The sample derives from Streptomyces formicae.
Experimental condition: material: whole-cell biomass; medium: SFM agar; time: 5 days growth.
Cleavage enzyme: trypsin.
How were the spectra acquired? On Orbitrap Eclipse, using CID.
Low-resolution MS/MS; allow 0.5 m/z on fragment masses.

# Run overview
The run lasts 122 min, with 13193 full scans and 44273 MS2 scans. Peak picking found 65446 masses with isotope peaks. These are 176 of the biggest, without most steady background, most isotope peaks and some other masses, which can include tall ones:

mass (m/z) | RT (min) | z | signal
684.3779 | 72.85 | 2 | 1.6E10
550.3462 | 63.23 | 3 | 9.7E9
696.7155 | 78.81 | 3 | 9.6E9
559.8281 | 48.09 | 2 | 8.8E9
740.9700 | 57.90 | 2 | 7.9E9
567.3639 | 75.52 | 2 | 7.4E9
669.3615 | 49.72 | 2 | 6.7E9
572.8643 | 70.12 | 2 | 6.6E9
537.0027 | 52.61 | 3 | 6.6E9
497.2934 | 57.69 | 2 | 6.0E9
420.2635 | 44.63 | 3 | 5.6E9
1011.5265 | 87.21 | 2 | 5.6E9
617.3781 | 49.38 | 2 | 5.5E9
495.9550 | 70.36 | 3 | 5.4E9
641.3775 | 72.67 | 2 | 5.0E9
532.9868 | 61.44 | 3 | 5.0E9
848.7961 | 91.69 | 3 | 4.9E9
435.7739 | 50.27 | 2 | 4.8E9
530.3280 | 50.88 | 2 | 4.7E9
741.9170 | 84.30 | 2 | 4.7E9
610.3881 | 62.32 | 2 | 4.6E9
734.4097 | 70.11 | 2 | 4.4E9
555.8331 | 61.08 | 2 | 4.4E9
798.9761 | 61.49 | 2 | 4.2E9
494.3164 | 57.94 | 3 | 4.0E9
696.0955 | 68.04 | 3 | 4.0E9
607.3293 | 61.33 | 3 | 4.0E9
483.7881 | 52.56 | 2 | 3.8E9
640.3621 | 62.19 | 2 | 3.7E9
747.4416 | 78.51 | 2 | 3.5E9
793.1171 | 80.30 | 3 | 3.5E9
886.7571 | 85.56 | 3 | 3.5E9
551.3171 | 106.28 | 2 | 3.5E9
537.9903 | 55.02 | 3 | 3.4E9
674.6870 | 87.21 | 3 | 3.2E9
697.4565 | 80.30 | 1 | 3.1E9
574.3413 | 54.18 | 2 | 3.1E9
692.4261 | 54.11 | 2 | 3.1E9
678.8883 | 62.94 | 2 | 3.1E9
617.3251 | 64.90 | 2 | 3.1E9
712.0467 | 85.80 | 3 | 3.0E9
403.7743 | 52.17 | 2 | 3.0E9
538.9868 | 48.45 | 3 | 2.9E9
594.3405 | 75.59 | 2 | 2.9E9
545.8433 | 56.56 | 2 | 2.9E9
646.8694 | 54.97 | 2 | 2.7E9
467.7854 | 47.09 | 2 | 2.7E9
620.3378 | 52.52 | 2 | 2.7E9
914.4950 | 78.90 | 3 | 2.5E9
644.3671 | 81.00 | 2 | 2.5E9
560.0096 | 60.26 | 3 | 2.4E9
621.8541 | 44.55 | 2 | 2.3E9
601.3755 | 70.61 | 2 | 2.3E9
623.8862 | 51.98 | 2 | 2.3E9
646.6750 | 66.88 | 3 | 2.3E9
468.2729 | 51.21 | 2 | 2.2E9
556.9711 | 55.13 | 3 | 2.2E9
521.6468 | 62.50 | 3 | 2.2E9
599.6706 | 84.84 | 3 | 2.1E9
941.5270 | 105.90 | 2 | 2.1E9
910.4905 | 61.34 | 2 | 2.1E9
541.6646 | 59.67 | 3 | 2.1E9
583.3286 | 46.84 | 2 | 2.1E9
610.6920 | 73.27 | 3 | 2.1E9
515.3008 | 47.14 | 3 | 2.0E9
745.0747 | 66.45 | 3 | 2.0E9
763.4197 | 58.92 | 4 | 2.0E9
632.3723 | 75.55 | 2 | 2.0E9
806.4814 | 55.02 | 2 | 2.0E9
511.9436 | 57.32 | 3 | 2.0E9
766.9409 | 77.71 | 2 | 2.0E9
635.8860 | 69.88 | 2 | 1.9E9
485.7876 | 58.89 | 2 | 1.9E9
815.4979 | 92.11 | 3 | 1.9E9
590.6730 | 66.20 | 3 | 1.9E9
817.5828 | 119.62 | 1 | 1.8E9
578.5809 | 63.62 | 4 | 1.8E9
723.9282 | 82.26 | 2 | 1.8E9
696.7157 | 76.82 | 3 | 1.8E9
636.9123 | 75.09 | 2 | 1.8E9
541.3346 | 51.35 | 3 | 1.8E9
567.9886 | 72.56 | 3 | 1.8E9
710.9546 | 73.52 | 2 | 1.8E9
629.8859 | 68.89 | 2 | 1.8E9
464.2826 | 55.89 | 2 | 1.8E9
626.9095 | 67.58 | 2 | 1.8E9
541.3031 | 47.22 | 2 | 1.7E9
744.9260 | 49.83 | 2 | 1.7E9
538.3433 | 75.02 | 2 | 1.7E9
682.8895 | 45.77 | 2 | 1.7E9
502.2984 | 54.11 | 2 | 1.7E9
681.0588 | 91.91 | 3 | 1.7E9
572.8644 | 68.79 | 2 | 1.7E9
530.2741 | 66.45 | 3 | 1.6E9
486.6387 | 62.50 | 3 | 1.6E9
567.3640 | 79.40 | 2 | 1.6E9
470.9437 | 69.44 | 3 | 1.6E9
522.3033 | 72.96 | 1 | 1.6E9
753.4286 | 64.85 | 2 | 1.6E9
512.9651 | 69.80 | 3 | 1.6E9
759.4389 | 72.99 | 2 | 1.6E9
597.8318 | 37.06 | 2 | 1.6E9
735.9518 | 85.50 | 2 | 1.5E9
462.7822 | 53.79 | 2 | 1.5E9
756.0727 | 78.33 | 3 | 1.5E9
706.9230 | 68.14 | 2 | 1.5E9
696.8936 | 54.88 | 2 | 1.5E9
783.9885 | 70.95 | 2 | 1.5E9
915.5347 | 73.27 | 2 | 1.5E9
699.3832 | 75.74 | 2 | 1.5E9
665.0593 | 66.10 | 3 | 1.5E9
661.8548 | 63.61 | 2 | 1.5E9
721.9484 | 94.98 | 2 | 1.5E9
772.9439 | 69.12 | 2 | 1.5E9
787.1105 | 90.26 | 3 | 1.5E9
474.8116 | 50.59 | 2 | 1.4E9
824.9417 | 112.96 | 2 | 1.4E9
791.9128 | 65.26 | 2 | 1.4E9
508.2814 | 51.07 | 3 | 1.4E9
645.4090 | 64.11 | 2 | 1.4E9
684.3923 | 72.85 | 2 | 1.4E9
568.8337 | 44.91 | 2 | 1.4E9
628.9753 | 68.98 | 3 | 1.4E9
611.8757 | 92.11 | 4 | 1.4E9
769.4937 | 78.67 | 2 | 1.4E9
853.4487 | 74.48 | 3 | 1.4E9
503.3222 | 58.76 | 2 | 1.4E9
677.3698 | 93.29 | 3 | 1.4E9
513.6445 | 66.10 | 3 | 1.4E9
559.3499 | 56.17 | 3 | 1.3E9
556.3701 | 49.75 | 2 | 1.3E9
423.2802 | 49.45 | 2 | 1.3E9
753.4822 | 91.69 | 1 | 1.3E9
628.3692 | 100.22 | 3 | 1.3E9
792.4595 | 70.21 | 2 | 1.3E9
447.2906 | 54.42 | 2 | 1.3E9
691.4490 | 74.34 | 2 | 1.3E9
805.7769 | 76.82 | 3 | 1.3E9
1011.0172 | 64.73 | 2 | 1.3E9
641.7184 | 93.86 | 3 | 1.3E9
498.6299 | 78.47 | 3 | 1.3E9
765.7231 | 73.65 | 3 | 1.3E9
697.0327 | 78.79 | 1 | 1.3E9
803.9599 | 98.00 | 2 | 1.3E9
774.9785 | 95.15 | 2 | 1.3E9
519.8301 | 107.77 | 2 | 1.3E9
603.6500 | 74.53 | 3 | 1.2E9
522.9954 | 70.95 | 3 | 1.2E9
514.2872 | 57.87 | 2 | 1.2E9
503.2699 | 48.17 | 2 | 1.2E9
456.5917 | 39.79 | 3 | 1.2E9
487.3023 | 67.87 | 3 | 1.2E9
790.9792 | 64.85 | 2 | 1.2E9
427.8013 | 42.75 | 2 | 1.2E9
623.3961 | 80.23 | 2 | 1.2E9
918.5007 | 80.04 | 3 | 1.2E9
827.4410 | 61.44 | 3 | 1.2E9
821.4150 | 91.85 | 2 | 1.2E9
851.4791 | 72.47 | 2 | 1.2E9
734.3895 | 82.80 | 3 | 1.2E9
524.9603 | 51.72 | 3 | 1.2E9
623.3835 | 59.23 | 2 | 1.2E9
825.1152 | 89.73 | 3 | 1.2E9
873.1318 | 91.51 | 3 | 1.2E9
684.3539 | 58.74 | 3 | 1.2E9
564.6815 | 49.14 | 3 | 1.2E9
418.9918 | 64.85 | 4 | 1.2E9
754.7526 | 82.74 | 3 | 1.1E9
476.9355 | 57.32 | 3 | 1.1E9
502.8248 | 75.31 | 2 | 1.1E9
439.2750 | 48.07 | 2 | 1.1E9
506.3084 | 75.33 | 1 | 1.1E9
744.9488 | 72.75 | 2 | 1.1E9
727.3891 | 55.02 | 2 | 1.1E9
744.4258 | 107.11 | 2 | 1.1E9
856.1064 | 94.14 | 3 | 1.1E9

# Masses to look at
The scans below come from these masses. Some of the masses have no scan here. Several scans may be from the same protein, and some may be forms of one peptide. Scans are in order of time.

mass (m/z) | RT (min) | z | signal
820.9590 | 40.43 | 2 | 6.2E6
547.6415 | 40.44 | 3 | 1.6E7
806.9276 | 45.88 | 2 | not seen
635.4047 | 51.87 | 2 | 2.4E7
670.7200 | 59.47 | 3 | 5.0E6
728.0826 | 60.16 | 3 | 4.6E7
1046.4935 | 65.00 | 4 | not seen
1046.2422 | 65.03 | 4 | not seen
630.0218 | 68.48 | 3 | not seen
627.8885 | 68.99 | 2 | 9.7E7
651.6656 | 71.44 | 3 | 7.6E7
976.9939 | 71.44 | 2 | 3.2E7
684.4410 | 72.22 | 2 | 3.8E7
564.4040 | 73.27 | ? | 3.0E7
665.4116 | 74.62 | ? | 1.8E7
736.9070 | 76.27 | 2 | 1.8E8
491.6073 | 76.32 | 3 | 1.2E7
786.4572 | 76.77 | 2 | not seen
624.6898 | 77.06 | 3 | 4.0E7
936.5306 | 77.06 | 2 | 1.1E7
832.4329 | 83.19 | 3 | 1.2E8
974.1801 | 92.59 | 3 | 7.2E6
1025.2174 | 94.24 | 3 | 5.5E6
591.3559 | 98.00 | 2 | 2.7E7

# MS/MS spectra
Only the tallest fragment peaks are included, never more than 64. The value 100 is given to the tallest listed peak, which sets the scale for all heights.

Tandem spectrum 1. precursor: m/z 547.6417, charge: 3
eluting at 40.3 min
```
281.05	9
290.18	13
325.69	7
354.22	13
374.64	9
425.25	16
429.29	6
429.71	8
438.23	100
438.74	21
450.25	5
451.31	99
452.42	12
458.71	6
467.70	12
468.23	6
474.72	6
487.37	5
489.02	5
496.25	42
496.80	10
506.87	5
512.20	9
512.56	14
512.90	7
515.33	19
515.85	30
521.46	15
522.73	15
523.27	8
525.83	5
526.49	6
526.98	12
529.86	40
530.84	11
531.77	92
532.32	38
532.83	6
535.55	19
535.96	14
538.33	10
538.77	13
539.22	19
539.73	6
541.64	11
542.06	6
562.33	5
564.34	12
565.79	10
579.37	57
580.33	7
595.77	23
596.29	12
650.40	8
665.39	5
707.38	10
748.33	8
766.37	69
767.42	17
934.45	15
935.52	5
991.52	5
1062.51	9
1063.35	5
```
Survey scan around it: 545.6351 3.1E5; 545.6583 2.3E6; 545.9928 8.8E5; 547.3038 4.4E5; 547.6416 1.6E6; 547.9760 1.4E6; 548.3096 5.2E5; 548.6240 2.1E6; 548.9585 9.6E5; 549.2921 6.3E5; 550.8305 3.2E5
Peaks accounted for: 451.31 y1 +K(+304.21) | 579.37 y2 +Q | 290.18 y2²⁺ | 650.40 y3 +A | 325.69 y3²⁺ | 707.38 y4 +G | 354.22 y4²⁺ | 438.23 y6²⁺ +PA | 489.02 y7²⁺ +T | 539.22 y8²⁺ +T | 564.34 b3 +(+304.21)-DGS | 665.39 b4 +T | 766.37 b5 +T | 934.45 b7 +PA | 467.70 b7²⁺ | 991.52 b8 +G | 496.25 b8²⁺ | 1062.51 b9 +A | 531.77 b9²⁺ | 595.77 b10²⁺ +Q | 562.33 y2-NH3 | 748.33 b5-H2O | 374.64 b5-H2O²⁺ | 458.71 b7-H2O²⁺ | 487.37 b8-H2O²⁺ | 522.73 b9-H2O²⁺ | 541.64 prec-H2O³⁺ | 452.42 y1+i | 580.33 y2+i | 767.42 b5+i | 935.52 b7+i | 1063.35 b9+i
Peptide matches:
1) (+304.21)-DGSTTPAGAQK(+304.21), 99%

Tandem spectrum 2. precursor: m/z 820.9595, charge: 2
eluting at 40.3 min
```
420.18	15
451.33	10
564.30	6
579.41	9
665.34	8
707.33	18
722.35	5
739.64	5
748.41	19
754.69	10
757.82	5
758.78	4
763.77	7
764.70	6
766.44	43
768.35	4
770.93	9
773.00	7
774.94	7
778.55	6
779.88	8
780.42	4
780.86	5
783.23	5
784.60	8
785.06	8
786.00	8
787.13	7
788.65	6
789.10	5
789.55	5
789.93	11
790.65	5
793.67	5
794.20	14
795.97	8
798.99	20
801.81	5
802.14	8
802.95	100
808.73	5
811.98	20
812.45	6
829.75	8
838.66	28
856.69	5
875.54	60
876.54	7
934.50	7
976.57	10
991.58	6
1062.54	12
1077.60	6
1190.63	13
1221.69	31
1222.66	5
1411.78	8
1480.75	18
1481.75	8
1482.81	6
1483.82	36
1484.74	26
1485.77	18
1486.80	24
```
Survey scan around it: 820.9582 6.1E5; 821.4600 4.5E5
The same neutral mass as scan 1, in a different charge state and at about the same time. Recurring here: scan 1's b4, b5, b7, b8, b9, y1, y2 and y4.
Peaks accounted for: 451.33 y1 +K(+304.21) | 579.41 y2 +Q | 707.33 y4 +GA | 778.55 y5 +A | 875.54 y6 +P | 976.57 y7 +T | 1077.60 y8 +T | 1221.69 y10 +GS | 420.18 b1 +(+304.21)-D | 564.30 b3 +GS | 665.34 b4 +T | 766.44 b5 +T | 934.50 b7 +PA | 991.58 b8 +G | 1062.54 b9 +A | 1190.63 b10 +Q | 748.41 b5-H2O | 811.98 prec-H2O²⁺ | 876.54 y6+i | 1222.66 y10+i
Peptide matches:
1) (+304.21)-DGSTTPAGAQK(+304.21), 99%

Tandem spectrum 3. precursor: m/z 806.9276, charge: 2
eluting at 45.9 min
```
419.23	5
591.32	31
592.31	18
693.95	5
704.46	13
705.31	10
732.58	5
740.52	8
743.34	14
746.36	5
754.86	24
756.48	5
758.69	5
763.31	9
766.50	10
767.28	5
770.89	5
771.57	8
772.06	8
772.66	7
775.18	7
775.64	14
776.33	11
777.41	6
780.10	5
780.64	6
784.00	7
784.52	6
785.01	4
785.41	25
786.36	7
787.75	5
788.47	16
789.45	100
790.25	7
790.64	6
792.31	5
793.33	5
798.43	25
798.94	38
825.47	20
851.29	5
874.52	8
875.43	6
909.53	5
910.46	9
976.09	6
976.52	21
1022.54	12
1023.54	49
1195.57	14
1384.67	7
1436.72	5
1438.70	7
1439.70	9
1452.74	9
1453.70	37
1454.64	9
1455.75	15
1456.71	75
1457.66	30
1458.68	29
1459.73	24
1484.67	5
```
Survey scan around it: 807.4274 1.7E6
Peaks accounted for: 909.53 y9 | 1022.54 y10 +L | 419.23 b1 +(+304.21)-N | 591.32 b3 +GD | 704.46 b4 +L | 874.52 b6 +VA | 1438.70 b12 | 792.31 y8-H2O | 793.33 y8-NH3 | 785.41 b5-H2O | 775.64 a5
Peptide matches:
1) (+304.21)-NGDLVASTTTSSR, 90%

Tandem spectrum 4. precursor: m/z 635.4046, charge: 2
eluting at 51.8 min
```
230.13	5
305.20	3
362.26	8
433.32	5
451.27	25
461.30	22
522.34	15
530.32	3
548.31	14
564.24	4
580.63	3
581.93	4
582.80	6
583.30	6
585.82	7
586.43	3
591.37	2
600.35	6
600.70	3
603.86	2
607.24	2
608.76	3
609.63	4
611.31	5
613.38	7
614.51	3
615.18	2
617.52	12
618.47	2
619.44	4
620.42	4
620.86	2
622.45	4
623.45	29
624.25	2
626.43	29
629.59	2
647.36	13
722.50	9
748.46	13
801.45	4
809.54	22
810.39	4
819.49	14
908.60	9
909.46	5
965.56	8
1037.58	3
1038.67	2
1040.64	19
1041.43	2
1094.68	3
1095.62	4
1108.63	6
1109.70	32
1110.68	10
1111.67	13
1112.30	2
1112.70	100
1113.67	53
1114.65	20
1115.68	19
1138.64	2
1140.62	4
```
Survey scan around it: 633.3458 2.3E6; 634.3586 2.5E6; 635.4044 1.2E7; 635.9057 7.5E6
Peaks accounted for: 451.27 y1 +K(+304.21) | 522.34 y2 +A | 623.45 y3 +T | 722.50 y4 +V | 809.54 y5 +S | 908.60 y6 +V | 362.26 b1 +(+304.21)-G | 461.30 b2 +V | 548.31 b3 +S | 647.36 b4 +V | 748.46 b5 +T | 819.49 b6 +A | 530.32 b3-H2O | 801.45 b6-H2O | 619.44 a4 | 626.43 prec-H2O²⁺ | 624.25 y3+i | 810.39 y5+i | 909.46 y6+i
Peptide matches:
1) (+304.21)-GVSVTAK(+304.21), 99%

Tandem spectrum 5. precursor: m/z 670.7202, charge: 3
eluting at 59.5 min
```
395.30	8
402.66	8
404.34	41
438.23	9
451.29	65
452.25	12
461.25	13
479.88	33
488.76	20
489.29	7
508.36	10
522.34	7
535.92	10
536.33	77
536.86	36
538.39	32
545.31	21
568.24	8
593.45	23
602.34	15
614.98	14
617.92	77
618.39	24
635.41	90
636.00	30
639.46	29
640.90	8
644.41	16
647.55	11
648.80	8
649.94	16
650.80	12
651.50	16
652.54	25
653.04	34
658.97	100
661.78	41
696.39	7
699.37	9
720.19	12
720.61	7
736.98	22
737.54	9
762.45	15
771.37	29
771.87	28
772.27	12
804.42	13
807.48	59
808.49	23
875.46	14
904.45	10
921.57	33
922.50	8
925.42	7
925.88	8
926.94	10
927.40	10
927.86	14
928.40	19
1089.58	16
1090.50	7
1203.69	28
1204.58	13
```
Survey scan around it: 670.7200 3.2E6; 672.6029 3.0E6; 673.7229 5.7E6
Peaks accounted for: 451.29 y1 +K(+304.21) | 538.39 y2 +S | 639.46 y3 +T | 807.48 y5 +PA | 404.34 y5²⁺ | 921.57 y6 +N | 461.25 y6²⁺ | 568.24 y8²⁺ +TL | 804.42 b6 | 875.46 b7 +A | 438.23 b7²⁺ | 488.76 b8²⁺ +T | 1089.58 b9 +L | 545.31 b9²⁺ | 1203.69 b10 +N | 602.34 b10²⁺ | 736.98 b13²⁺ +PAT | 644.41 y10-H2O²⁺ | 479.88 b8-H2O²⁺ | 536.33 b9-H2O²⁺ | 593.45 b10-H2O²⁺ | 452.25 y1+i | 808.49 y5+i | 922.50 y6+i | 1090.50 b9+i | 1204.58 b10+i
Peptide matches:
1) (+304.21)-TGANGVATLNPATSK(+304.21), 99%

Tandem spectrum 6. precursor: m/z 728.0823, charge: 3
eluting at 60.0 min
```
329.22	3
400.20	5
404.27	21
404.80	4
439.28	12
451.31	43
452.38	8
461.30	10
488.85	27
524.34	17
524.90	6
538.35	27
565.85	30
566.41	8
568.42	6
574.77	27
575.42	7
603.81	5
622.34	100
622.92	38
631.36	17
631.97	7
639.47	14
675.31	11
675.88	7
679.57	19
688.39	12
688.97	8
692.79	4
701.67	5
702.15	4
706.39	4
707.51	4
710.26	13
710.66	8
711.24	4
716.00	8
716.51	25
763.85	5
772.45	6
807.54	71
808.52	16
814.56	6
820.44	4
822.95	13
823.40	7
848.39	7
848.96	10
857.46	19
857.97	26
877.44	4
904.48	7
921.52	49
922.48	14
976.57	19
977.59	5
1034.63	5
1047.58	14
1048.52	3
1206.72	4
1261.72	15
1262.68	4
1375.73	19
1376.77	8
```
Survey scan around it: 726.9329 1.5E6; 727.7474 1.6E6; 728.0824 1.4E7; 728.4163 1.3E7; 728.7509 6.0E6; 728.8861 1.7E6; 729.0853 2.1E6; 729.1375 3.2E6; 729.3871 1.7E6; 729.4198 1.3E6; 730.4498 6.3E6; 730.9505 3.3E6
Against scan 5, this peptide measures about 172.09 Da heavier. Recurring here: scan 5's y1, y2, y3, y5, y5²⁺, y6, y6²⁺ and y8²⁺. Moved by the same mass, divided by the ion's charge: scan 5's b6 to 976.57 (b8 here), b7 to 1047.58 (b9 here), b7²⁺ to 524.34 (b9²⁺ here), b8²⁺ to 574.77 (b10²⁺ here), b9 to 1261.72 (b11 here).
Peaks accounted for: 451.31 y1 +K(+304.21) | 538.35 y2 +S | 639.47 y3 +T | 807.54 y5 +PA | 404.27 y5²⁺ | 921.52 y6 +N | 461.30 y6²⁺ | 1034.63 y7 +L | 568.42 y8²⁺ +T | 1206.72 y9 +A | 603.81 y9²⁺ | 706.39 b5 | 820.44 b6 +N | 877.44 b7 +G | 439.28 b7²⁺ | 976.57 b8 +V | 488.85 b8²⁺ | 1047.58 b9 +A | 524.34 b9²⁺ | 574.77 b10²⁺ +T | 1261.72 b11 +L | 631.36 b11²⁺ | 1375.73 b12 +N | 772.45 b14²⁺ +PA | 822.95 b15²⁺ +T | 565.85 b10-H2O²⁺ | 679.57 b12-H2O²⁺ | 857.46 b16-H2O²⁺ | 622.34 b11-H2O²⁺ or y3-NH3 | 688.39 b12²⁺ or b5-H2O | 452.38 y1+i | 808.52 y5+i | 922.48 y6+i | 977.59 b8+i | 1048.52 b9+i | 1262.68 b11+i | 1376.77 b12+i
Peptide matches:
1) (+304.21)-ATTGANGVATLNPATSK(+304.21), 99%

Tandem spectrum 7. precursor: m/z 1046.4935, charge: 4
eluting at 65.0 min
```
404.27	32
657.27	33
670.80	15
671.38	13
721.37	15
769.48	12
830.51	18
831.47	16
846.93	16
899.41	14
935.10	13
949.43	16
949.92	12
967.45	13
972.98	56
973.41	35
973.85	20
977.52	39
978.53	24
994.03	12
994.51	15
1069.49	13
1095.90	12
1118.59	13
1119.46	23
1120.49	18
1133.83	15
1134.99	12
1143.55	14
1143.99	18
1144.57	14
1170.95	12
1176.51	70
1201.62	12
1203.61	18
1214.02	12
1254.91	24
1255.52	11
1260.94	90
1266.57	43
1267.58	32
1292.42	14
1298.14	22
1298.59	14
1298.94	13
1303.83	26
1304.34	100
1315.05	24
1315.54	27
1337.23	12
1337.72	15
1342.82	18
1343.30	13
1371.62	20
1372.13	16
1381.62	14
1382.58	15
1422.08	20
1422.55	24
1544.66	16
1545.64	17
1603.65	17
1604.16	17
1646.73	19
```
Peaks accounted for: 657.27 y6 | 899.41 y8 +NQ | 1119.46 y10 +GY | 1266.57 y11 +F | 1381.62 y12 +D | 1544.66 y13 +Y | 1214.02 y22²⁺ | 1315.54 y24²⁺ +TT | 1371.62 y25²⁺ +I | 1422.55 y26²⁺ +T | 1604.16 y29²⁺ +PEH | 1069.49 y29³⁺ | 1118.59 y30³⁺ +F | 404.27 b1 +(+304.21)-V | 830.51 b6 | 977.52 b7 +F | 1203.61 b9 +PE | 670.80 b10²⁺ +H | 721.37 b11²⁺ +T | 1143.55 b20²⁺ | 935.10 b24³⁺ | 973.41 b25³⁺ +D | 1133.83 b29³⁺ | 1304.34 b34³⁺ | 1337.23 b35³⁺ +V | 1176.51 b30³⁺ or y21-H2O²⁺ | 1260.94 y35³⁺ or b22-H2O²⁺ | 978.53 b7+i | 1120.49 y10+i | 1267.58 y11+i | 1545.64 y13+i
Peptide matches:
1) (+304.21)-VPSGGQFPEHTITTGTAGQDN(+0.98)HTYDFGYNQPNGDVR, 40%
2) (+304.21)-VPSGGQFPEHTITTGTAGQDNHTYDFGYN(+0.98)QPNGDVR, 15%
3) (+304.21)-VPSGGQFPEHTITTGTAGQDNHTYDFGYNQPN(+0.98)GDVR, 10%
4) (+304.21)-VPSGGQFPEHTITTGTAGQDNHTYDFGYNQPNGDVR as its M+1 isotope, 10%
Deamidation and a 13C precursor both add about 1 Da.

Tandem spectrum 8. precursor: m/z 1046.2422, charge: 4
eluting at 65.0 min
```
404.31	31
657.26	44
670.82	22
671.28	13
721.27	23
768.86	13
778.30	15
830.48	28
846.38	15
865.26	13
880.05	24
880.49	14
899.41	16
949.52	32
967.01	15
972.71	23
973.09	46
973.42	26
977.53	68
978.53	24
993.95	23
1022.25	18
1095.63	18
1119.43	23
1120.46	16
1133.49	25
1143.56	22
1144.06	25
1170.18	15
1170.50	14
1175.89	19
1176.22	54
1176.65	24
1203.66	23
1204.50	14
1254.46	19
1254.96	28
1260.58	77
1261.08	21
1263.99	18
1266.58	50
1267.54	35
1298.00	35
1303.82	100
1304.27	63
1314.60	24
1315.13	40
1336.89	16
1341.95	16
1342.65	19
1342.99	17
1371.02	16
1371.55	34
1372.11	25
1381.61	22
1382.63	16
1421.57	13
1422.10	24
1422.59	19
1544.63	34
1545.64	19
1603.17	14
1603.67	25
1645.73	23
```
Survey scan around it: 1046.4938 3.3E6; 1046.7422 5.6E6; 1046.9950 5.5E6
Peaks accounted for: 657.26 y6 | 899.41 y8 +NQ | 1119.43 y10 +GY | 1266.58 y11 +F | 1381.61 y12 +D | 1544.63 y13 +Y | 1645.73 y14 +T | 1263.99 y23²⁺ | 1314.60 y24²⁺ +T | 1371.55 y25²⁺ +I | 1422.10 y26²⁺ +T | 1603.67 y29²⁺ +PEH | 404.31 b1 +(+304.21)-V | 830.48 b6 | 977.53 b7 +F | 1203.66 b9 +PE | 670.82 b10²⁺ +H | 1022.25 b18²⁺ | 1144.06 b20²⁺ +QD | 973.09 b25³⁺ | 1133.49 b29³⁺ | 1303.82 b34³⁺ | 1336.89 b35³⁺ +V | 993.95 y27³⁺ or b17²⁺ | 1176.22 b30³⁺ or y21-H2O²⁺ | 978.53 b7+i | 1120.46 y10+i | 1204.50 b9+i | 1267.54 y11+i | 1382.63 y12+i | 1545.64 y13+i
Peptide matches:
1) (+304.21)-VPSGGQFPEHTITTGTAGQDNHTYDFGYNQPNGDVR, 99%

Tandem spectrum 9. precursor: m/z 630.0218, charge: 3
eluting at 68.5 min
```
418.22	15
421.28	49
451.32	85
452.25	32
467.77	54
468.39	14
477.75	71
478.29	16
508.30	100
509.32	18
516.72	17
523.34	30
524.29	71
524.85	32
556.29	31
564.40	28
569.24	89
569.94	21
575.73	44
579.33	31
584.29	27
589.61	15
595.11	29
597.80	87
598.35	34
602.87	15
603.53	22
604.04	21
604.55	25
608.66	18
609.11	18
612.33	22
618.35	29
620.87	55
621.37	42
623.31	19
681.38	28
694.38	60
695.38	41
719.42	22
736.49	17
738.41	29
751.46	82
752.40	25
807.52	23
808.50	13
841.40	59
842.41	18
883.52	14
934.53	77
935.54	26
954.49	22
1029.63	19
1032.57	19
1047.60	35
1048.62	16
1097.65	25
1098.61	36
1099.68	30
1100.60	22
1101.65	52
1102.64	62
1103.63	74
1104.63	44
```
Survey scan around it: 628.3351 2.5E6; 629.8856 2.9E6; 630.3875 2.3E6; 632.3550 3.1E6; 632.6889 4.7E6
Peaks accounted for: 451.32 y1 +K(+304.21) | 579.33 y2 +Q | 694.38 y3 +D | 841.40 y4 +M(+15.99) | 954.49 y5 +I | 575.73 y7²⁺ +PV | 604.55 y8²⁺ +G | 681.38 b4 | 738.41 b5 +G | 418.22 b6²⁺ +P | 934.53 b7 +V | 467.77 b7²⁺ | 1047.60 b8 +I | 524.29 b8²⁺ | 597.80 b9²⁺ +M(+15.99) | 1029.63 b8-H2O | 719.42 b11²⁺ or y10-H2O²⁺ | 452.25 y1+i | 842.41 y4+i | 935.54 b7+i | 1048.62 b8+i
Peptide matches:
1) (+304.21)-AGTFGPVIM(+15.99)DQK(+304.21), 99%

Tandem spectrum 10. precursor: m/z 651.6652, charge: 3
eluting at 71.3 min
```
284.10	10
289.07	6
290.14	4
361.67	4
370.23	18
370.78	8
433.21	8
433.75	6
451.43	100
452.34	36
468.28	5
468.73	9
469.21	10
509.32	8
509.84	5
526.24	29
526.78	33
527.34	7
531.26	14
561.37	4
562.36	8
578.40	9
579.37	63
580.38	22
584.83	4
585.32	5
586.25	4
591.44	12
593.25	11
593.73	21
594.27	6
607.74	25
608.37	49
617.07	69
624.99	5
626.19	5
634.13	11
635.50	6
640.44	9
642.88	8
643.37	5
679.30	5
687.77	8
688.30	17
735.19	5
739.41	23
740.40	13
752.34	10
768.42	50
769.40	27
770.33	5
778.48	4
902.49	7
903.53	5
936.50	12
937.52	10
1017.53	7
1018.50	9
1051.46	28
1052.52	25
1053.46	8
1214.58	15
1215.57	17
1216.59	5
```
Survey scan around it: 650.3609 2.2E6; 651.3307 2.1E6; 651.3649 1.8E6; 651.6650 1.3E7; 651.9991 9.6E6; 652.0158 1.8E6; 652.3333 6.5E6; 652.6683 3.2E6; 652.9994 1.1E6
Peaks accounted for: 451.43 y1 +K(+304.21) | 579.37 y2 +Q | 739.41 y3 +C(+57.02) | 370.23 y3²⁺ | 902.49 y4 +Y | 1017.53 y5 +D | 509.32 y5²⁺ | 593.73 y7²⁺ +PA | 468.28 b1 +(+304.21)-Y | 768.42 b3 +WN | 936.50 b5 +PA | 469.21 b5²⁺ | 1051.46 b6 +D | 526.24 b6²⁺ | 1214.58 b7 +Y | 607.74 b7²⁺ | 688.30 b8²⁺ +C(+57.02) | 752.34 b9²⁺ +Q | 561.37 y2-H2O | 562.36 y2-NH3 | 433.21 b4²⁺ or y1-H2O | 452.34 y1+i | 580.38 y2+i | 769.40 b3+i | 903.53 y4+i
Peptide matches:
1) (+304.21)-YWNPADYC(+57.02)QK(+304.21), 99%

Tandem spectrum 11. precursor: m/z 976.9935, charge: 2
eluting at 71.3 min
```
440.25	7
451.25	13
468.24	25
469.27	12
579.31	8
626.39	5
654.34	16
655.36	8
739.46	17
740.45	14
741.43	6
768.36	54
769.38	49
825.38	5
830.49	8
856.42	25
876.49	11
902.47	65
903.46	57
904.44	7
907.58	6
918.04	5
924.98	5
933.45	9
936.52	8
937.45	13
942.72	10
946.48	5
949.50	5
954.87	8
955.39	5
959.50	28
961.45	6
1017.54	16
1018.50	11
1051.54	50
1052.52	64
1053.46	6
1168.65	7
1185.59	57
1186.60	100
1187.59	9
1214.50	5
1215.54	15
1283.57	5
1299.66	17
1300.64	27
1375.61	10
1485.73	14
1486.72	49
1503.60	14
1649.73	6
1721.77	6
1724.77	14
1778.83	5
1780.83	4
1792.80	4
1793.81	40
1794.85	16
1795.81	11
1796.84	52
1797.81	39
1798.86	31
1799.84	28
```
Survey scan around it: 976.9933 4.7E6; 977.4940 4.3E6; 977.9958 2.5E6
The same neutral mass as scan 10, in a different charge state and at about the same time. Shared peaks include scan 10's b5, b6, b7, y1, y2, y3, y4 and y5.
Peaks accounted for: 451.25 y1 +K(+304.21) | 579.31 y2 +Q | 739.46 y3 +C(+57.02) | 902.47 y4 +Y | 1017.54 y5 +D | 1185.59 y7 +PA | 1299.66 y8 +N | 1485.73 y9 +W | 468.24 b1 +(+304.21)-Y | 654.34 b2 +W | 768.36 b3 +N | 936.52 b5 +PA | 1051.54 b6 +D | 1214.50 b7 +Y | 1168.65 y7-NH3 | 440.25 a1 | 626.39 a2 | 655.36 b2+i | 1018.50 y5+i
Peptide matches:
1) (+304.21)-YWNPADYC(+57.02)QK(+304.21), 99%

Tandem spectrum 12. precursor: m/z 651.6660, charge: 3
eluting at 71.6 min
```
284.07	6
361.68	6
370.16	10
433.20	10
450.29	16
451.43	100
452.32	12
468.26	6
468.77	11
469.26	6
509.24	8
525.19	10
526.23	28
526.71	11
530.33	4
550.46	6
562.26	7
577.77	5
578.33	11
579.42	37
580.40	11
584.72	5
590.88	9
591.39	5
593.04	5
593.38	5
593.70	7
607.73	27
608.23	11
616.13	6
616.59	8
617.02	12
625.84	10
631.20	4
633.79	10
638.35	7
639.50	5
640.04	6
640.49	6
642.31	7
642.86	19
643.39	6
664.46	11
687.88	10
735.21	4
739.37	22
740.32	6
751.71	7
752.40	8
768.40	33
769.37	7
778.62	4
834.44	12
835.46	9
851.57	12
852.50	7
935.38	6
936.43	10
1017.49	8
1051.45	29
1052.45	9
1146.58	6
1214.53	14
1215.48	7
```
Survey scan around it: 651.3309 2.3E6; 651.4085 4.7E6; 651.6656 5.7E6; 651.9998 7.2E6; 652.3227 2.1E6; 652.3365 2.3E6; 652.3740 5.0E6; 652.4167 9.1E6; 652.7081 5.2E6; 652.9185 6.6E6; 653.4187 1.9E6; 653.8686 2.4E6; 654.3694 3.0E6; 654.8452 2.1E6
Same precursor as scan 10 and at about the same time. Shared peaks include that scan's b8²⁺, y1, y2, y3, y3²⁺, y5, y5²⁺ and y7²⁺.
Peaks accounted for: 451.43 y1 +K(+304.21) | 579.42 y2 +Q | 739.37 y3 +C(+57.02) | 370.16 y3²⁺ | 1017.49 y5 +DY | 509.24 y5²⁺ | 593.38 y7²⁺ +PA | 468.26 b1 +(+304.21)-Y | 768.40 b3 +WN | 936.43 b5 +PA | 468.77 b5²⁺ | 1051.45 b6 +D | 526.23 b6²⁺ | 1214.53 b7 +Y | 607.73 b7²⁺ | 687.88 b8²⁺ +C(+57.02) | 433.20 y1-H2O or b4²⁺ | 452.32 y1+i | 580.40 y2+i | 769.37 b3+i | 1052.45 b6+i | 1215.48 b7+i
Peptide matches:
1) (+304.21)-YWNPADYC(+57.02)QK(+304.21), 99%

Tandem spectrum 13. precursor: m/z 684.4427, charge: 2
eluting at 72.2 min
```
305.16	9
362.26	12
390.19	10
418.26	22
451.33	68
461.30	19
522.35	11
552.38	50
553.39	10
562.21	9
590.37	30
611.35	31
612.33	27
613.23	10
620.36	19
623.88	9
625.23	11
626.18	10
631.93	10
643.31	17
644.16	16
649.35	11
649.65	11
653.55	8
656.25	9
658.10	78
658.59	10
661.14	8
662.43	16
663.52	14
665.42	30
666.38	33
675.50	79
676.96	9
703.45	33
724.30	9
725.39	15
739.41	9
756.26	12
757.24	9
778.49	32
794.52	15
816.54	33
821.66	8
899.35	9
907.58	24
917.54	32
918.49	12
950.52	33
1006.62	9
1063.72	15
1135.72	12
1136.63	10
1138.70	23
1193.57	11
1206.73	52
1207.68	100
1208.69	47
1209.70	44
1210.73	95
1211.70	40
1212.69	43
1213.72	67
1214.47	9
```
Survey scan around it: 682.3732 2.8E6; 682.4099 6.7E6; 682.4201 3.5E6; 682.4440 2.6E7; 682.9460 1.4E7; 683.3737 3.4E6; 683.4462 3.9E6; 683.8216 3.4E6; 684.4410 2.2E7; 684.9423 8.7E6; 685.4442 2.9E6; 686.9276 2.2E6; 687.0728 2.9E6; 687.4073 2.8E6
Peaks accounted for: 451.33 y1 +K(+304.21) | 552.38 y2 +T | 665.42 y3 +L | 778.49 y4 +L | 907.58 y5 +E | 1006.62 y6 +V | 362.26 b1 +(+304.21)-G | 461.30 b2 +V | 590.37 b3 +E | 703.45 b4 +L | 816.54 b5 +L | 917.54 b6 +T | 675.50 prec-H2O²⁺ | 553.39 y2+i | 918.49 b6+i
Peptide matches:
1) (+304.21)-GVELLTK(+304.21), 99%

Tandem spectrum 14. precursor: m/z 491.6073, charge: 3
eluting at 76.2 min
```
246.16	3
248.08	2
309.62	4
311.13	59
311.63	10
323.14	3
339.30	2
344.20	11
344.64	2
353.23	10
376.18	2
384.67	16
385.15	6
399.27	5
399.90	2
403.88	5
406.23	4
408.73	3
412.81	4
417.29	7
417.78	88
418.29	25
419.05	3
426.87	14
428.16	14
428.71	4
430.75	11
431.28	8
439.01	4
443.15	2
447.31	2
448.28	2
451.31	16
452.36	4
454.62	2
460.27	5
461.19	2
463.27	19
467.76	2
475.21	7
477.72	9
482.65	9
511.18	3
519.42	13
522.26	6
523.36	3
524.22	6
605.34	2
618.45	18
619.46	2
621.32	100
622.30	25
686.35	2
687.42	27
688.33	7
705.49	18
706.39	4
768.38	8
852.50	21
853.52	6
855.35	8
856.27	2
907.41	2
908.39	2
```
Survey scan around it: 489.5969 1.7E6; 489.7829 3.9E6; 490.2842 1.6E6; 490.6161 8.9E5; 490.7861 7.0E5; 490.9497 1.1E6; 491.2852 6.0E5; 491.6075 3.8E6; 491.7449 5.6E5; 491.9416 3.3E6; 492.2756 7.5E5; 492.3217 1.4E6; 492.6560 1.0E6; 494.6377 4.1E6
Peaks accounted for: 246.16 y2 +AR | 524.22 y4 +YD | 621.32 y5 +P | 311.13 y5²⁺ | 768.38 y6 +F | 384.67 y6²⁺ | 855.35 y7 +S | 428.16 y7²⁺ | 477.72 y8²⁺ +V | 406.23 b1 +(+304.21)-T | 519.42 b2 +L | 618.45 b3 +V | 705.49 b4 +S | 353.23 b4²⁺ | 852.50 b5 +F | 426.87 b5²⁺ | 344.20 y3-NH3 | 687.42 b4-H2O | 417.78 b5-H2O²⁺ | 619.46 b3+i | 622.30 y5+i | 688.33 b4-H2O+i | 706.39 b4+i | 853.52 b5+i | 856.27 y7+i
Peptide matches:
1) (+304.21)-TLVSFPYDAR, 99%

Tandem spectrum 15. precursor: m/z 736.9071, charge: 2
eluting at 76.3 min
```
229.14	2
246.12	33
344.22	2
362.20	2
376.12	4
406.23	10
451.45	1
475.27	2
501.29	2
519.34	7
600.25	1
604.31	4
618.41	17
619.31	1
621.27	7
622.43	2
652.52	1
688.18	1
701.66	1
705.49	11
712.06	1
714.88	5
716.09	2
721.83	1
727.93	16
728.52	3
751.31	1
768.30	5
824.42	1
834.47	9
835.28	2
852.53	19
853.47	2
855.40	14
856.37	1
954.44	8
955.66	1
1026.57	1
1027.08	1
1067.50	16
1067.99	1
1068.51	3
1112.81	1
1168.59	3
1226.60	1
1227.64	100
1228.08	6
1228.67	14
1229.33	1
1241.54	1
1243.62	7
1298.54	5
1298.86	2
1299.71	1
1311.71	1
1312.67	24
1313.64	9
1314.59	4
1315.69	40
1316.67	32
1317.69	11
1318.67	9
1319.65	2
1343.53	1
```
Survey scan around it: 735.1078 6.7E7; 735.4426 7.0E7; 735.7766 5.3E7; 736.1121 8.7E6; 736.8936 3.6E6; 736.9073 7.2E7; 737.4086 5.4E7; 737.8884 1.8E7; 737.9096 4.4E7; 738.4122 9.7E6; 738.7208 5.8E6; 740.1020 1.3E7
The same neutral mass as scan 14, in a different charge state and at about the same time. Shared peaks include scan 14's b2, b3, b4, b5, y2, y5, y6 and y7.
Peaks accounted for: 246.12 y2 +AR | 621.27 y5 +PYD | 768.30 y6 +F | 855.40 y7 +S | 954.44 y8 +V | 1067.50 y9 +L | 406.23 b1 +(+304.21)-T | 519.34 b2 +L | 618.41 b3 +V | 705.49 b4 +S | 852.53 b5 +F | 1227.64 b8 +PYD | 1298.54 b9 +A | 229.14 y2-NH3 | 604.31 y5-NH3 | 834.47 b5-H2O | 727.93 prec-H2O²⁺ | 619.31 b3+i | 622.43 y5+i | 835.28 b5-H2O+i | 853.47 b5+i | 856.37 y7+i
Peptide matches:
1) (+304.21)-TLVSFPYDAR, 99%

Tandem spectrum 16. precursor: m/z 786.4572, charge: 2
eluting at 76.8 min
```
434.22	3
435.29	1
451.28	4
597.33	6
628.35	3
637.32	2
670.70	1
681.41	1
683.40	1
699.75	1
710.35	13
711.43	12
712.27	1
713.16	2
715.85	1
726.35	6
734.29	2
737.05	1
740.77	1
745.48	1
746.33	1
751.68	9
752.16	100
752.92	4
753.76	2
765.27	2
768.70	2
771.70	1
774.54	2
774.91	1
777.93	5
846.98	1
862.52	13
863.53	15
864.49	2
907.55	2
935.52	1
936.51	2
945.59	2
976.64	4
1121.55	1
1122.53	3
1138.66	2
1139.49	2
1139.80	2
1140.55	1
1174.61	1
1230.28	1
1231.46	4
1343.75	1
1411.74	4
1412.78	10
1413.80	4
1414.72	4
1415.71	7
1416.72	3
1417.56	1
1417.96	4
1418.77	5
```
Peaks accounted for: 451.28 y1 +K(+304.21) | 637.32 y2 +W | 862.52 y5 +PGA | 1138.66 y7 +YL | 434.22 b1 +(+304.21)-E | 597.33 b2 +Y | 710.35 b3 +L | 864.49 b5 +PG | 935.52 b6 +A | 435.29 b1+i | 1139.49 y7+i
Peptide matches:
1) (+304.21)-EYLPGAWK(+304.21), 90%

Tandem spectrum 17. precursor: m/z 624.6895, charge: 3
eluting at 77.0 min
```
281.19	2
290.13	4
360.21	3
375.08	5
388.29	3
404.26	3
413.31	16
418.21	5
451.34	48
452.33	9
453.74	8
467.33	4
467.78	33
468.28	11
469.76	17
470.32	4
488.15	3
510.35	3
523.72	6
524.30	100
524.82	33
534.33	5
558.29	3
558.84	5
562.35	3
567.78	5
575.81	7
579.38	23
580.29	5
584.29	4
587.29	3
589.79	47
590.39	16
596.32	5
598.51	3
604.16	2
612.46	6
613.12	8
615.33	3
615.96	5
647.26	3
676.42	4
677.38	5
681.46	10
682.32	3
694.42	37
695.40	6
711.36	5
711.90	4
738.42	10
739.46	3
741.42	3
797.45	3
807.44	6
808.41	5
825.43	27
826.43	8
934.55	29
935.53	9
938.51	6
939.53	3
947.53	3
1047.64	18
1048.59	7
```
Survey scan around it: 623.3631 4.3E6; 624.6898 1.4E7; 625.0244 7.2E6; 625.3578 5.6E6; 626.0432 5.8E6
Relative to scan 9, the neutral mass is about 16.00 Da lighter. Shared peaks include that scan's b6²⁺, b7, b7²⁺, b8, b8²⁺, y1, y2 and y3. Shifted by that mass, divided by the ion's charge: that scan's b9²⁺ to 589.79, y4 to 825.43, y5 to 938.51, y8²⁺ to 596.32.
Peaks accounted for: 451.34 y1 +K(+304.21) | 579.38 y2 +Q | 694.42 y3 +D | 825.43 y4 +M | 413.31 y4²⁺ | 938.51 y5 +I | 469.76 y5²⁺ | 596.32 y8²⁺ +GPV | 534.33 b3 +(+304.21)-AGT | 681.46 b4 +F | 738.42 b5 +G | 418.21 b6²⁺ +P | 934.55 b7 +V | 467.78 b7²⁺ | 1047.64 b8 +I | 524.30 b8²⁺ | 589.79 b9²⁺ +M | 562.35 y2-NH3 | 676.42 y3-H2O | 677.38 y3-NH3 | 452.33 y1+i | 580.29 y2+i | 682.32 b4+i | 695.40 y3+i | 739.46 b5+i | 826.43 y4+i | 935.53 b7+i | 939.53 y5+i | 1048.59 b8+i
Peptide matches:
1) (+304.21)-AGTFGPVIMDQK(+304.21), 99%

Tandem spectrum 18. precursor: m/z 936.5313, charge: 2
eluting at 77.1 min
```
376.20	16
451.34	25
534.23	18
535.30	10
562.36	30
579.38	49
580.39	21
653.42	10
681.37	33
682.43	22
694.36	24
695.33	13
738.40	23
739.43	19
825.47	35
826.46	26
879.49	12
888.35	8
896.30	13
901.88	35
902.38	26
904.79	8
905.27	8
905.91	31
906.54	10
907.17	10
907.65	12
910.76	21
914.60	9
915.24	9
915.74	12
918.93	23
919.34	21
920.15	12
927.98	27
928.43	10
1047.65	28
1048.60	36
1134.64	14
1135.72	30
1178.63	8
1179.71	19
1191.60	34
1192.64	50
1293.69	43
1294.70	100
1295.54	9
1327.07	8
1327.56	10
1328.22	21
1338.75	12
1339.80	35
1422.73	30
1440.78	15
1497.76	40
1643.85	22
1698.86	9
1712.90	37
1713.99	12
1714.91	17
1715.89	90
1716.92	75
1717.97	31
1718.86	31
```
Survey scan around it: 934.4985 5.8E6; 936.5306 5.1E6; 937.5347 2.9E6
Same neutral mass as scan 17, at another charge and at about the same time. Shared peaks include that scan's b3, b4, b5, b8, y1, y2, y3 and y4.
Peaks accounted for: 451.34 y1 +K(+304.21) | 579.38 y2 +Q | 694.36 y3 +D | 825.47 y4 +M | 1134.64 y7 +PVI | 1191.60 y8 +G | 1338.75 y9 +F | 376.20 b1 +(+304.21)-A | 534.23 b3 +GT | 681.37 b4 +F | 738.40 b5 +G | 1047.65 b8 +PVI | 1178.63 b9 +M | 1293.69 b10 +D | 562.36 y2-NH3 | 1422.73 y10-NH3 | 653.42 a4 | 906.54 a7 | 580.39 y2+i | 695.33 y3+i
Peptide matches:
1) (+304.21)-AGTFGPVIMDQK(+304.21), 99%

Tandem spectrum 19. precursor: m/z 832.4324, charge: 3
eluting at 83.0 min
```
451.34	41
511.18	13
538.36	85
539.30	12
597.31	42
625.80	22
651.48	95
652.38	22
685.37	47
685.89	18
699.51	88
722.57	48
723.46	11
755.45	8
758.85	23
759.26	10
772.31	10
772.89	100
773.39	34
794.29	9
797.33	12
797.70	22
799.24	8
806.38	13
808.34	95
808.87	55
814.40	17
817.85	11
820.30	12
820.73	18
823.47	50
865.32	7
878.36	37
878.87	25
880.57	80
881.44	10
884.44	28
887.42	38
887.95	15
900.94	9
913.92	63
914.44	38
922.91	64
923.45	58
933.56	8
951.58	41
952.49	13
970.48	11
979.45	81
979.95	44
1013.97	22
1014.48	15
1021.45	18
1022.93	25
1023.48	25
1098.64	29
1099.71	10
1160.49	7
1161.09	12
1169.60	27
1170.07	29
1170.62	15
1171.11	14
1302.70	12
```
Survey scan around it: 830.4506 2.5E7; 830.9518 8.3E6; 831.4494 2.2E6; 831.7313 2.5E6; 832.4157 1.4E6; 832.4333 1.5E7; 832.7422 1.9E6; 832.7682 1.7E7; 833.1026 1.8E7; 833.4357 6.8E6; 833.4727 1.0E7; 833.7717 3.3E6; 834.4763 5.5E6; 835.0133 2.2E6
Peaks accounted for: 451.34 y1 +K(+304.21) | 538.36 y2 +S | 651.48 y3 +L | 722.57 y4 +A | 823.47 y5 +T | 880.57 y6 +G | 951.58 y7 +A | 1098.64 y8 +F | 1302.70 y10 +GF | 806.38 y13²⁺ +HGN(+0.98) | 755.45 b3 +(+304.21)-TYW | 884.44 b4 +E | 1021.45 b5 +H | 511.18 b5²⁺ | 597.31 b7²⁺ +GN(+0.98) | 625.80 b8²⁺ +G | 699.51 b9²⁺ +F | 772.89 b10²⁺ +F | 808.34 b11²⁺ +A | 887.42 b13²⁺ +GT | 922.91 b14²⁺ +A | 979.45 b15²⁺ +L | 1022.93 b16²⁺ +S | 933.56 y7-H2O | 970.48 b15-H2O²⁺ | 1013.97 b16-H2O²⁺ | 539.30 y2+i | 652.38 y3+i | 723.46 y4+i | 881.44 y6+i | 952.49 y7+i | 1099.71 y8+i
Peptide matches:
1) (+304.21)-TYWEHGN(+0.98)GFFAGTALSK(+304.21), 98%

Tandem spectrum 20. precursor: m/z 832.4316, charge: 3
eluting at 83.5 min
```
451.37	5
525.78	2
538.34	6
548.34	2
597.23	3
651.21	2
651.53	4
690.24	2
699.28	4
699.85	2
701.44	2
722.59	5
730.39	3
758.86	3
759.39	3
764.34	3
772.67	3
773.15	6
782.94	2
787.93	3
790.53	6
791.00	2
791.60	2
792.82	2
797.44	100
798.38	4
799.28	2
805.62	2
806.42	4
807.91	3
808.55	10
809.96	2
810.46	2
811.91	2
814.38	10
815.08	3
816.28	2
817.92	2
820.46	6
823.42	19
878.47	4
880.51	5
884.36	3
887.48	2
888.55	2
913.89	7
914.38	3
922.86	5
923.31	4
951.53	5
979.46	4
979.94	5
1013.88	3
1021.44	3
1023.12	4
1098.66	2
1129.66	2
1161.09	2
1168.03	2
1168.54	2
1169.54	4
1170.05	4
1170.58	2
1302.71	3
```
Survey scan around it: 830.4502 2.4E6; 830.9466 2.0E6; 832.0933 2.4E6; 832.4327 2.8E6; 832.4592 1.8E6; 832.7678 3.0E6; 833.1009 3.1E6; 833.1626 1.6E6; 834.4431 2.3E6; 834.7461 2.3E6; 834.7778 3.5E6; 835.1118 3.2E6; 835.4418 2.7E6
The same precursor as scan 19. The peaks in common include that scan's y2, y3, y4, y5, y6, y7, y8 and y10.
Peaks accounted for: 451.37 y1 +K(+304.21) | 538.34 y2 +S | 651.53 y3 +L | 722.59 y4 +A | 823.42 y5 +T | 880.51 y6 +G | 951.53 y7 +A | 1098.66 y8 +F | 1302.71 y10 +GF | 884.36 b4 | 1021.44 b5 +H | 699.28 b9²⁺ | 808.55 b11²⁺ +FA | 887.48 b13²⁺ +GT | 979.46 b15²⁺ +AL | 1023.12 b16²⁺ +S | 797.44 y13-H2O²⁺
Peptide matches:
1) (+304.21)-TYWEHGN(+0.98)GFFAGTALSK(+304.21), 95%

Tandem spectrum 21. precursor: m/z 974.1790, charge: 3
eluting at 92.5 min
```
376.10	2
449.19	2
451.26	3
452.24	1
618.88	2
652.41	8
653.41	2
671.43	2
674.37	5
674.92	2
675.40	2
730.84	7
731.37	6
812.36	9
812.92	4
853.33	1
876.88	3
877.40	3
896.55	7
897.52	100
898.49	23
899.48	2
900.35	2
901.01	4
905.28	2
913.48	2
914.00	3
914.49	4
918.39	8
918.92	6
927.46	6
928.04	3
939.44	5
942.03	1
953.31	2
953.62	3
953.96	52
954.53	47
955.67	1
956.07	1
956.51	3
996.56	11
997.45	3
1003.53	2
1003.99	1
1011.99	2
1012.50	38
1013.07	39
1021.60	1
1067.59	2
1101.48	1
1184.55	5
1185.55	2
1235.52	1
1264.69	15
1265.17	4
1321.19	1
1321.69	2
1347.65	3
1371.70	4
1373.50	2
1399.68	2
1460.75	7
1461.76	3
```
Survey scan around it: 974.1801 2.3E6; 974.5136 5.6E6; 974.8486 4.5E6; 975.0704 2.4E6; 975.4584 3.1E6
Peaks accounted for: 451.26 y1 +K(+304.21) | 671.43 y3 +GY | 897.52 y5 +PE | 996.56 y6 +V | 1067.59 y7 +A | 652.41 b3 +(+304.21)-FTV | 1347.65 b9 | 812.36 b11²⁺ +LY | 876.88 b12²⁺ +E | 927.46 b13²⁺ +T | 1012.50 b15²⁺ +AV | 953.96 b14-H2O²⁺ | 898.49 y5+i | 997.45 y6+i
Peptide matches:
1) (+304.21)-FTVPNGTYYLYETAVPEGYK(+304.21), 99%

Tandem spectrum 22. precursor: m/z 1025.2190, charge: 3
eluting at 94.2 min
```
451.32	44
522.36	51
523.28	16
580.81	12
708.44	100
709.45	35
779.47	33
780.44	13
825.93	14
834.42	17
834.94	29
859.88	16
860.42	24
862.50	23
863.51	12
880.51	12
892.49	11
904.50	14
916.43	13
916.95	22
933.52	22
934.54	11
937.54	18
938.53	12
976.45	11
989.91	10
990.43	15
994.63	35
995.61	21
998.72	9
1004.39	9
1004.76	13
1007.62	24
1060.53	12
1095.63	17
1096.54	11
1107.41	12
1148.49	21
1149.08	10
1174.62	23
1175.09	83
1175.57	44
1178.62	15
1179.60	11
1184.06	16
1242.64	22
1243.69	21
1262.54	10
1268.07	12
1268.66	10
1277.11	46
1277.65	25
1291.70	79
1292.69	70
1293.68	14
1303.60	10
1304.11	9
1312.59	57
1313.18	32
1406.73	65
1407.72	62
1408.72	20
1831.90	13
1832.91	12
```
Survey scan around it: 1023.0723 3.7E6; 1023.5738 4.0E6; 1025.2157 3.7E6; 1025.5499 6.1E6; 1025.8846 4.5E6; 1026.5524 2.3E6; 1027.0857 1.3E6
Peaks accounted for: 451.32 y1 +K(+304.21) | 522.36 y2 +A | 708.44 y3 +W | 779.47 y4 +A | 880.51 y5 +T | 937.54 y6 +G | 994.63 y7 +G | 1095.63 y8 +T | 1242.64 y9 +F | 834.94 y14²⁺ | 862.50 b5 | 933.52 b6 +A | 1178.62 b9 +SSA | 1291.70 b10 +I | 1406.73 b11 +D | 860.42 b15²⁺ | 1831.90 b16 +I | 916.95 b16²⁺ | 990.43 b17²⁺ +F | 1148.49 b21²⁺ | 1184.06 b22²⁺ +A | 1277.11 b23²⁺ +W | 1312.59 b24²⁺ +A | 1174.62 b22-H2O²⁺ | 523.28 y2+i | 709.45 y3+i | 780.44 y4+i | 934.54 b6+i | 938.53 y6+i | 995.61 y7+i | 1096.54 y8+i | 1179.60 b9+i | 1243.69 y9+i | 1292.69 b10+i | 1407.72 b11+i | 1832.91 b16+i
Peptide matches:
1) (+304.21)-VEDTIASSAIDPSGAIFTGGTAWAK(+304.21), 99%

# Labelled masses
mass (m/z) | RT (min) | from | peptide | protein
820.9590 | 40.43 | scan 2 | (+304.21)-DGSTTPAGAQK(+304.21) | SD-repeat containing protein B domain-containing protein (A0A291Q152)
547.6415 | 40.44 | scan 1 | (+304.21)-DGSTTPAGAQK(+304.21) | SD-repeat containing protein B domain-containing protein (A0A291Q152)
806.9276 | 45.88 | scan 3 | (+304.21)-NGDLVASTTTSSR | SD-repeat containing protein B domain-containing protein (A0A291Q152)
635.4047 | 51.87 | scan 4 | (+304.21)-GVSVTAK(+304.21) | SD-repeat containing protein B domain-containing protein (A0A291Q152)
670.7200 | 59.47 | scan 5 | (+304.21)-TGANGVATLNPATSK(+304.21) | SD-repeat containing protein B domain-containing protein (A0A291Q152)
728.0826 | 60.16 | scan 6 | (+304.21)-ATTGANGVATLNPATSK(+304.21) | SD-repeat containing protein B domain-containing protein (A0A291Q152)
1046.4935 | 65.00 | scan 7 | (+304.21)-VPSGGQFPEHTITTGTAGQDN(+0.98)HTYDFGYNQPNGDVR (only a guess) | SD-repeat containing protein B domain-containing protein (A0A291Q152), if the peptide is right
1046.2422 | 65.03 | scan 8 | (+304.21)-VPSGGQFPEHTITTGTAGQDNHTYDFGYNQPNGDVR | SD-repeat containing protein B domain-containing protein (A0A291Q152)
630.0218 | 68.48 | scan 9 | (+304.21)-AGTFGPVIM(+15.99)DQK(+304.21) | SD-repeat containing protein B domain-containing protein (A0A291Q152)
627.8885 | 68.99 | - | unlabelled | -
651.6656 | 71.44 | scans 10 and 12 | (+304.21)-YWNPADYC(+57.02)QK(+304.21) | SD-repeat containing protein B domain-containing protein (A0A291Q152)
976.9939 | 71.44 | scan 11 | (+304.21)-YWNPADYC(+57.02)QK(+304.21) | SD-repeat containing protein B domain-containing protein (A0A291Q152)
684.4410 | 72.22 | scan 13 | (+304.21)-GVELLTK(+304.21) | Extracellular solute-binding protein, family 1 (A0A291QL28)
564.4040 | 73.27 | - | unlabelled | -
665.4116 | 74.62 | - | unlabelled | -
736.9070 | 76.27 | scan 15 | (+304.21)-TLVSFPYDAR | SD-repeat containing protein B domain-containing protein (A0A291Q152)
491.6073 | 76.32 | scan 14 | (+304.21)-TLVSFPYDAR | SD-repeat containing protein B domain-containing protein (A0A291Q152)
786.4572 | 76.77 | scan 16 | (+304.21)-EYLPGAWK(+304.21) | Extracellular solute-binding protein, family 1 (A0A291QL28)
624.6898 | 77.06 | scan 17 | (+304.21)-AGTFGPVIMDQK(+304.21) | SD-repeat containing protein B domain-containing protein (A0A291Q152)
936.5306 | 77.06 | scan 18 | (+304.21)-AGTFGPVIMDQK(+304.21) | SD-repeat containing protein B domain-containing protein (A0A291Q152)
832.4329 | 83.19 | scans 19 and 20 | (+304.21)-TYWEHGN(+0.98)GFFAGTALSK(+304.21) | SD-repeat containing protein B domain-containing protein (A0A291Q152)
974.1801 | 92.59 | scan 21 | (+304.21)-FTVPNGTYYLYETAVPEGYK(+304.21) | SD-repeat containing protein B domain-containing protein (A0A291Q152)
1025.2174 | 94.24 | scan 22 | (+304.21)-VEDTIASSAIDPSGAIFTGGTAWAK(+304.21) | SD-repeat containing protein B domain-containing protein (A0A291Q152)
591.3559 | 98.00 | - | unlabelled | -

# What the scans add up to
- Scans 1, 2, 3, 4, 5, 6, 8, 9, 10, 11, 12, 14, 15, 17, 18, 19, 20, 21 and 22: 12 peptides of SD-repeat containing protein B domain-containing protein (KY5_0206c, A0A291Q152). These scans cover residues 89-105, 161-170, 193-202, 387-398, 523-564, 566-576, 636-648, 704-739, 831-837 and 900-919 of its 953 residues. Scan 7 may belong here too.
- Scans 13 and 16: 2 peptides of Extracellular solute-binding protein, family 1 (KY5_7383, A0A291QL28). These scans cover residues 132-139 and 234-240 of its 431 residues.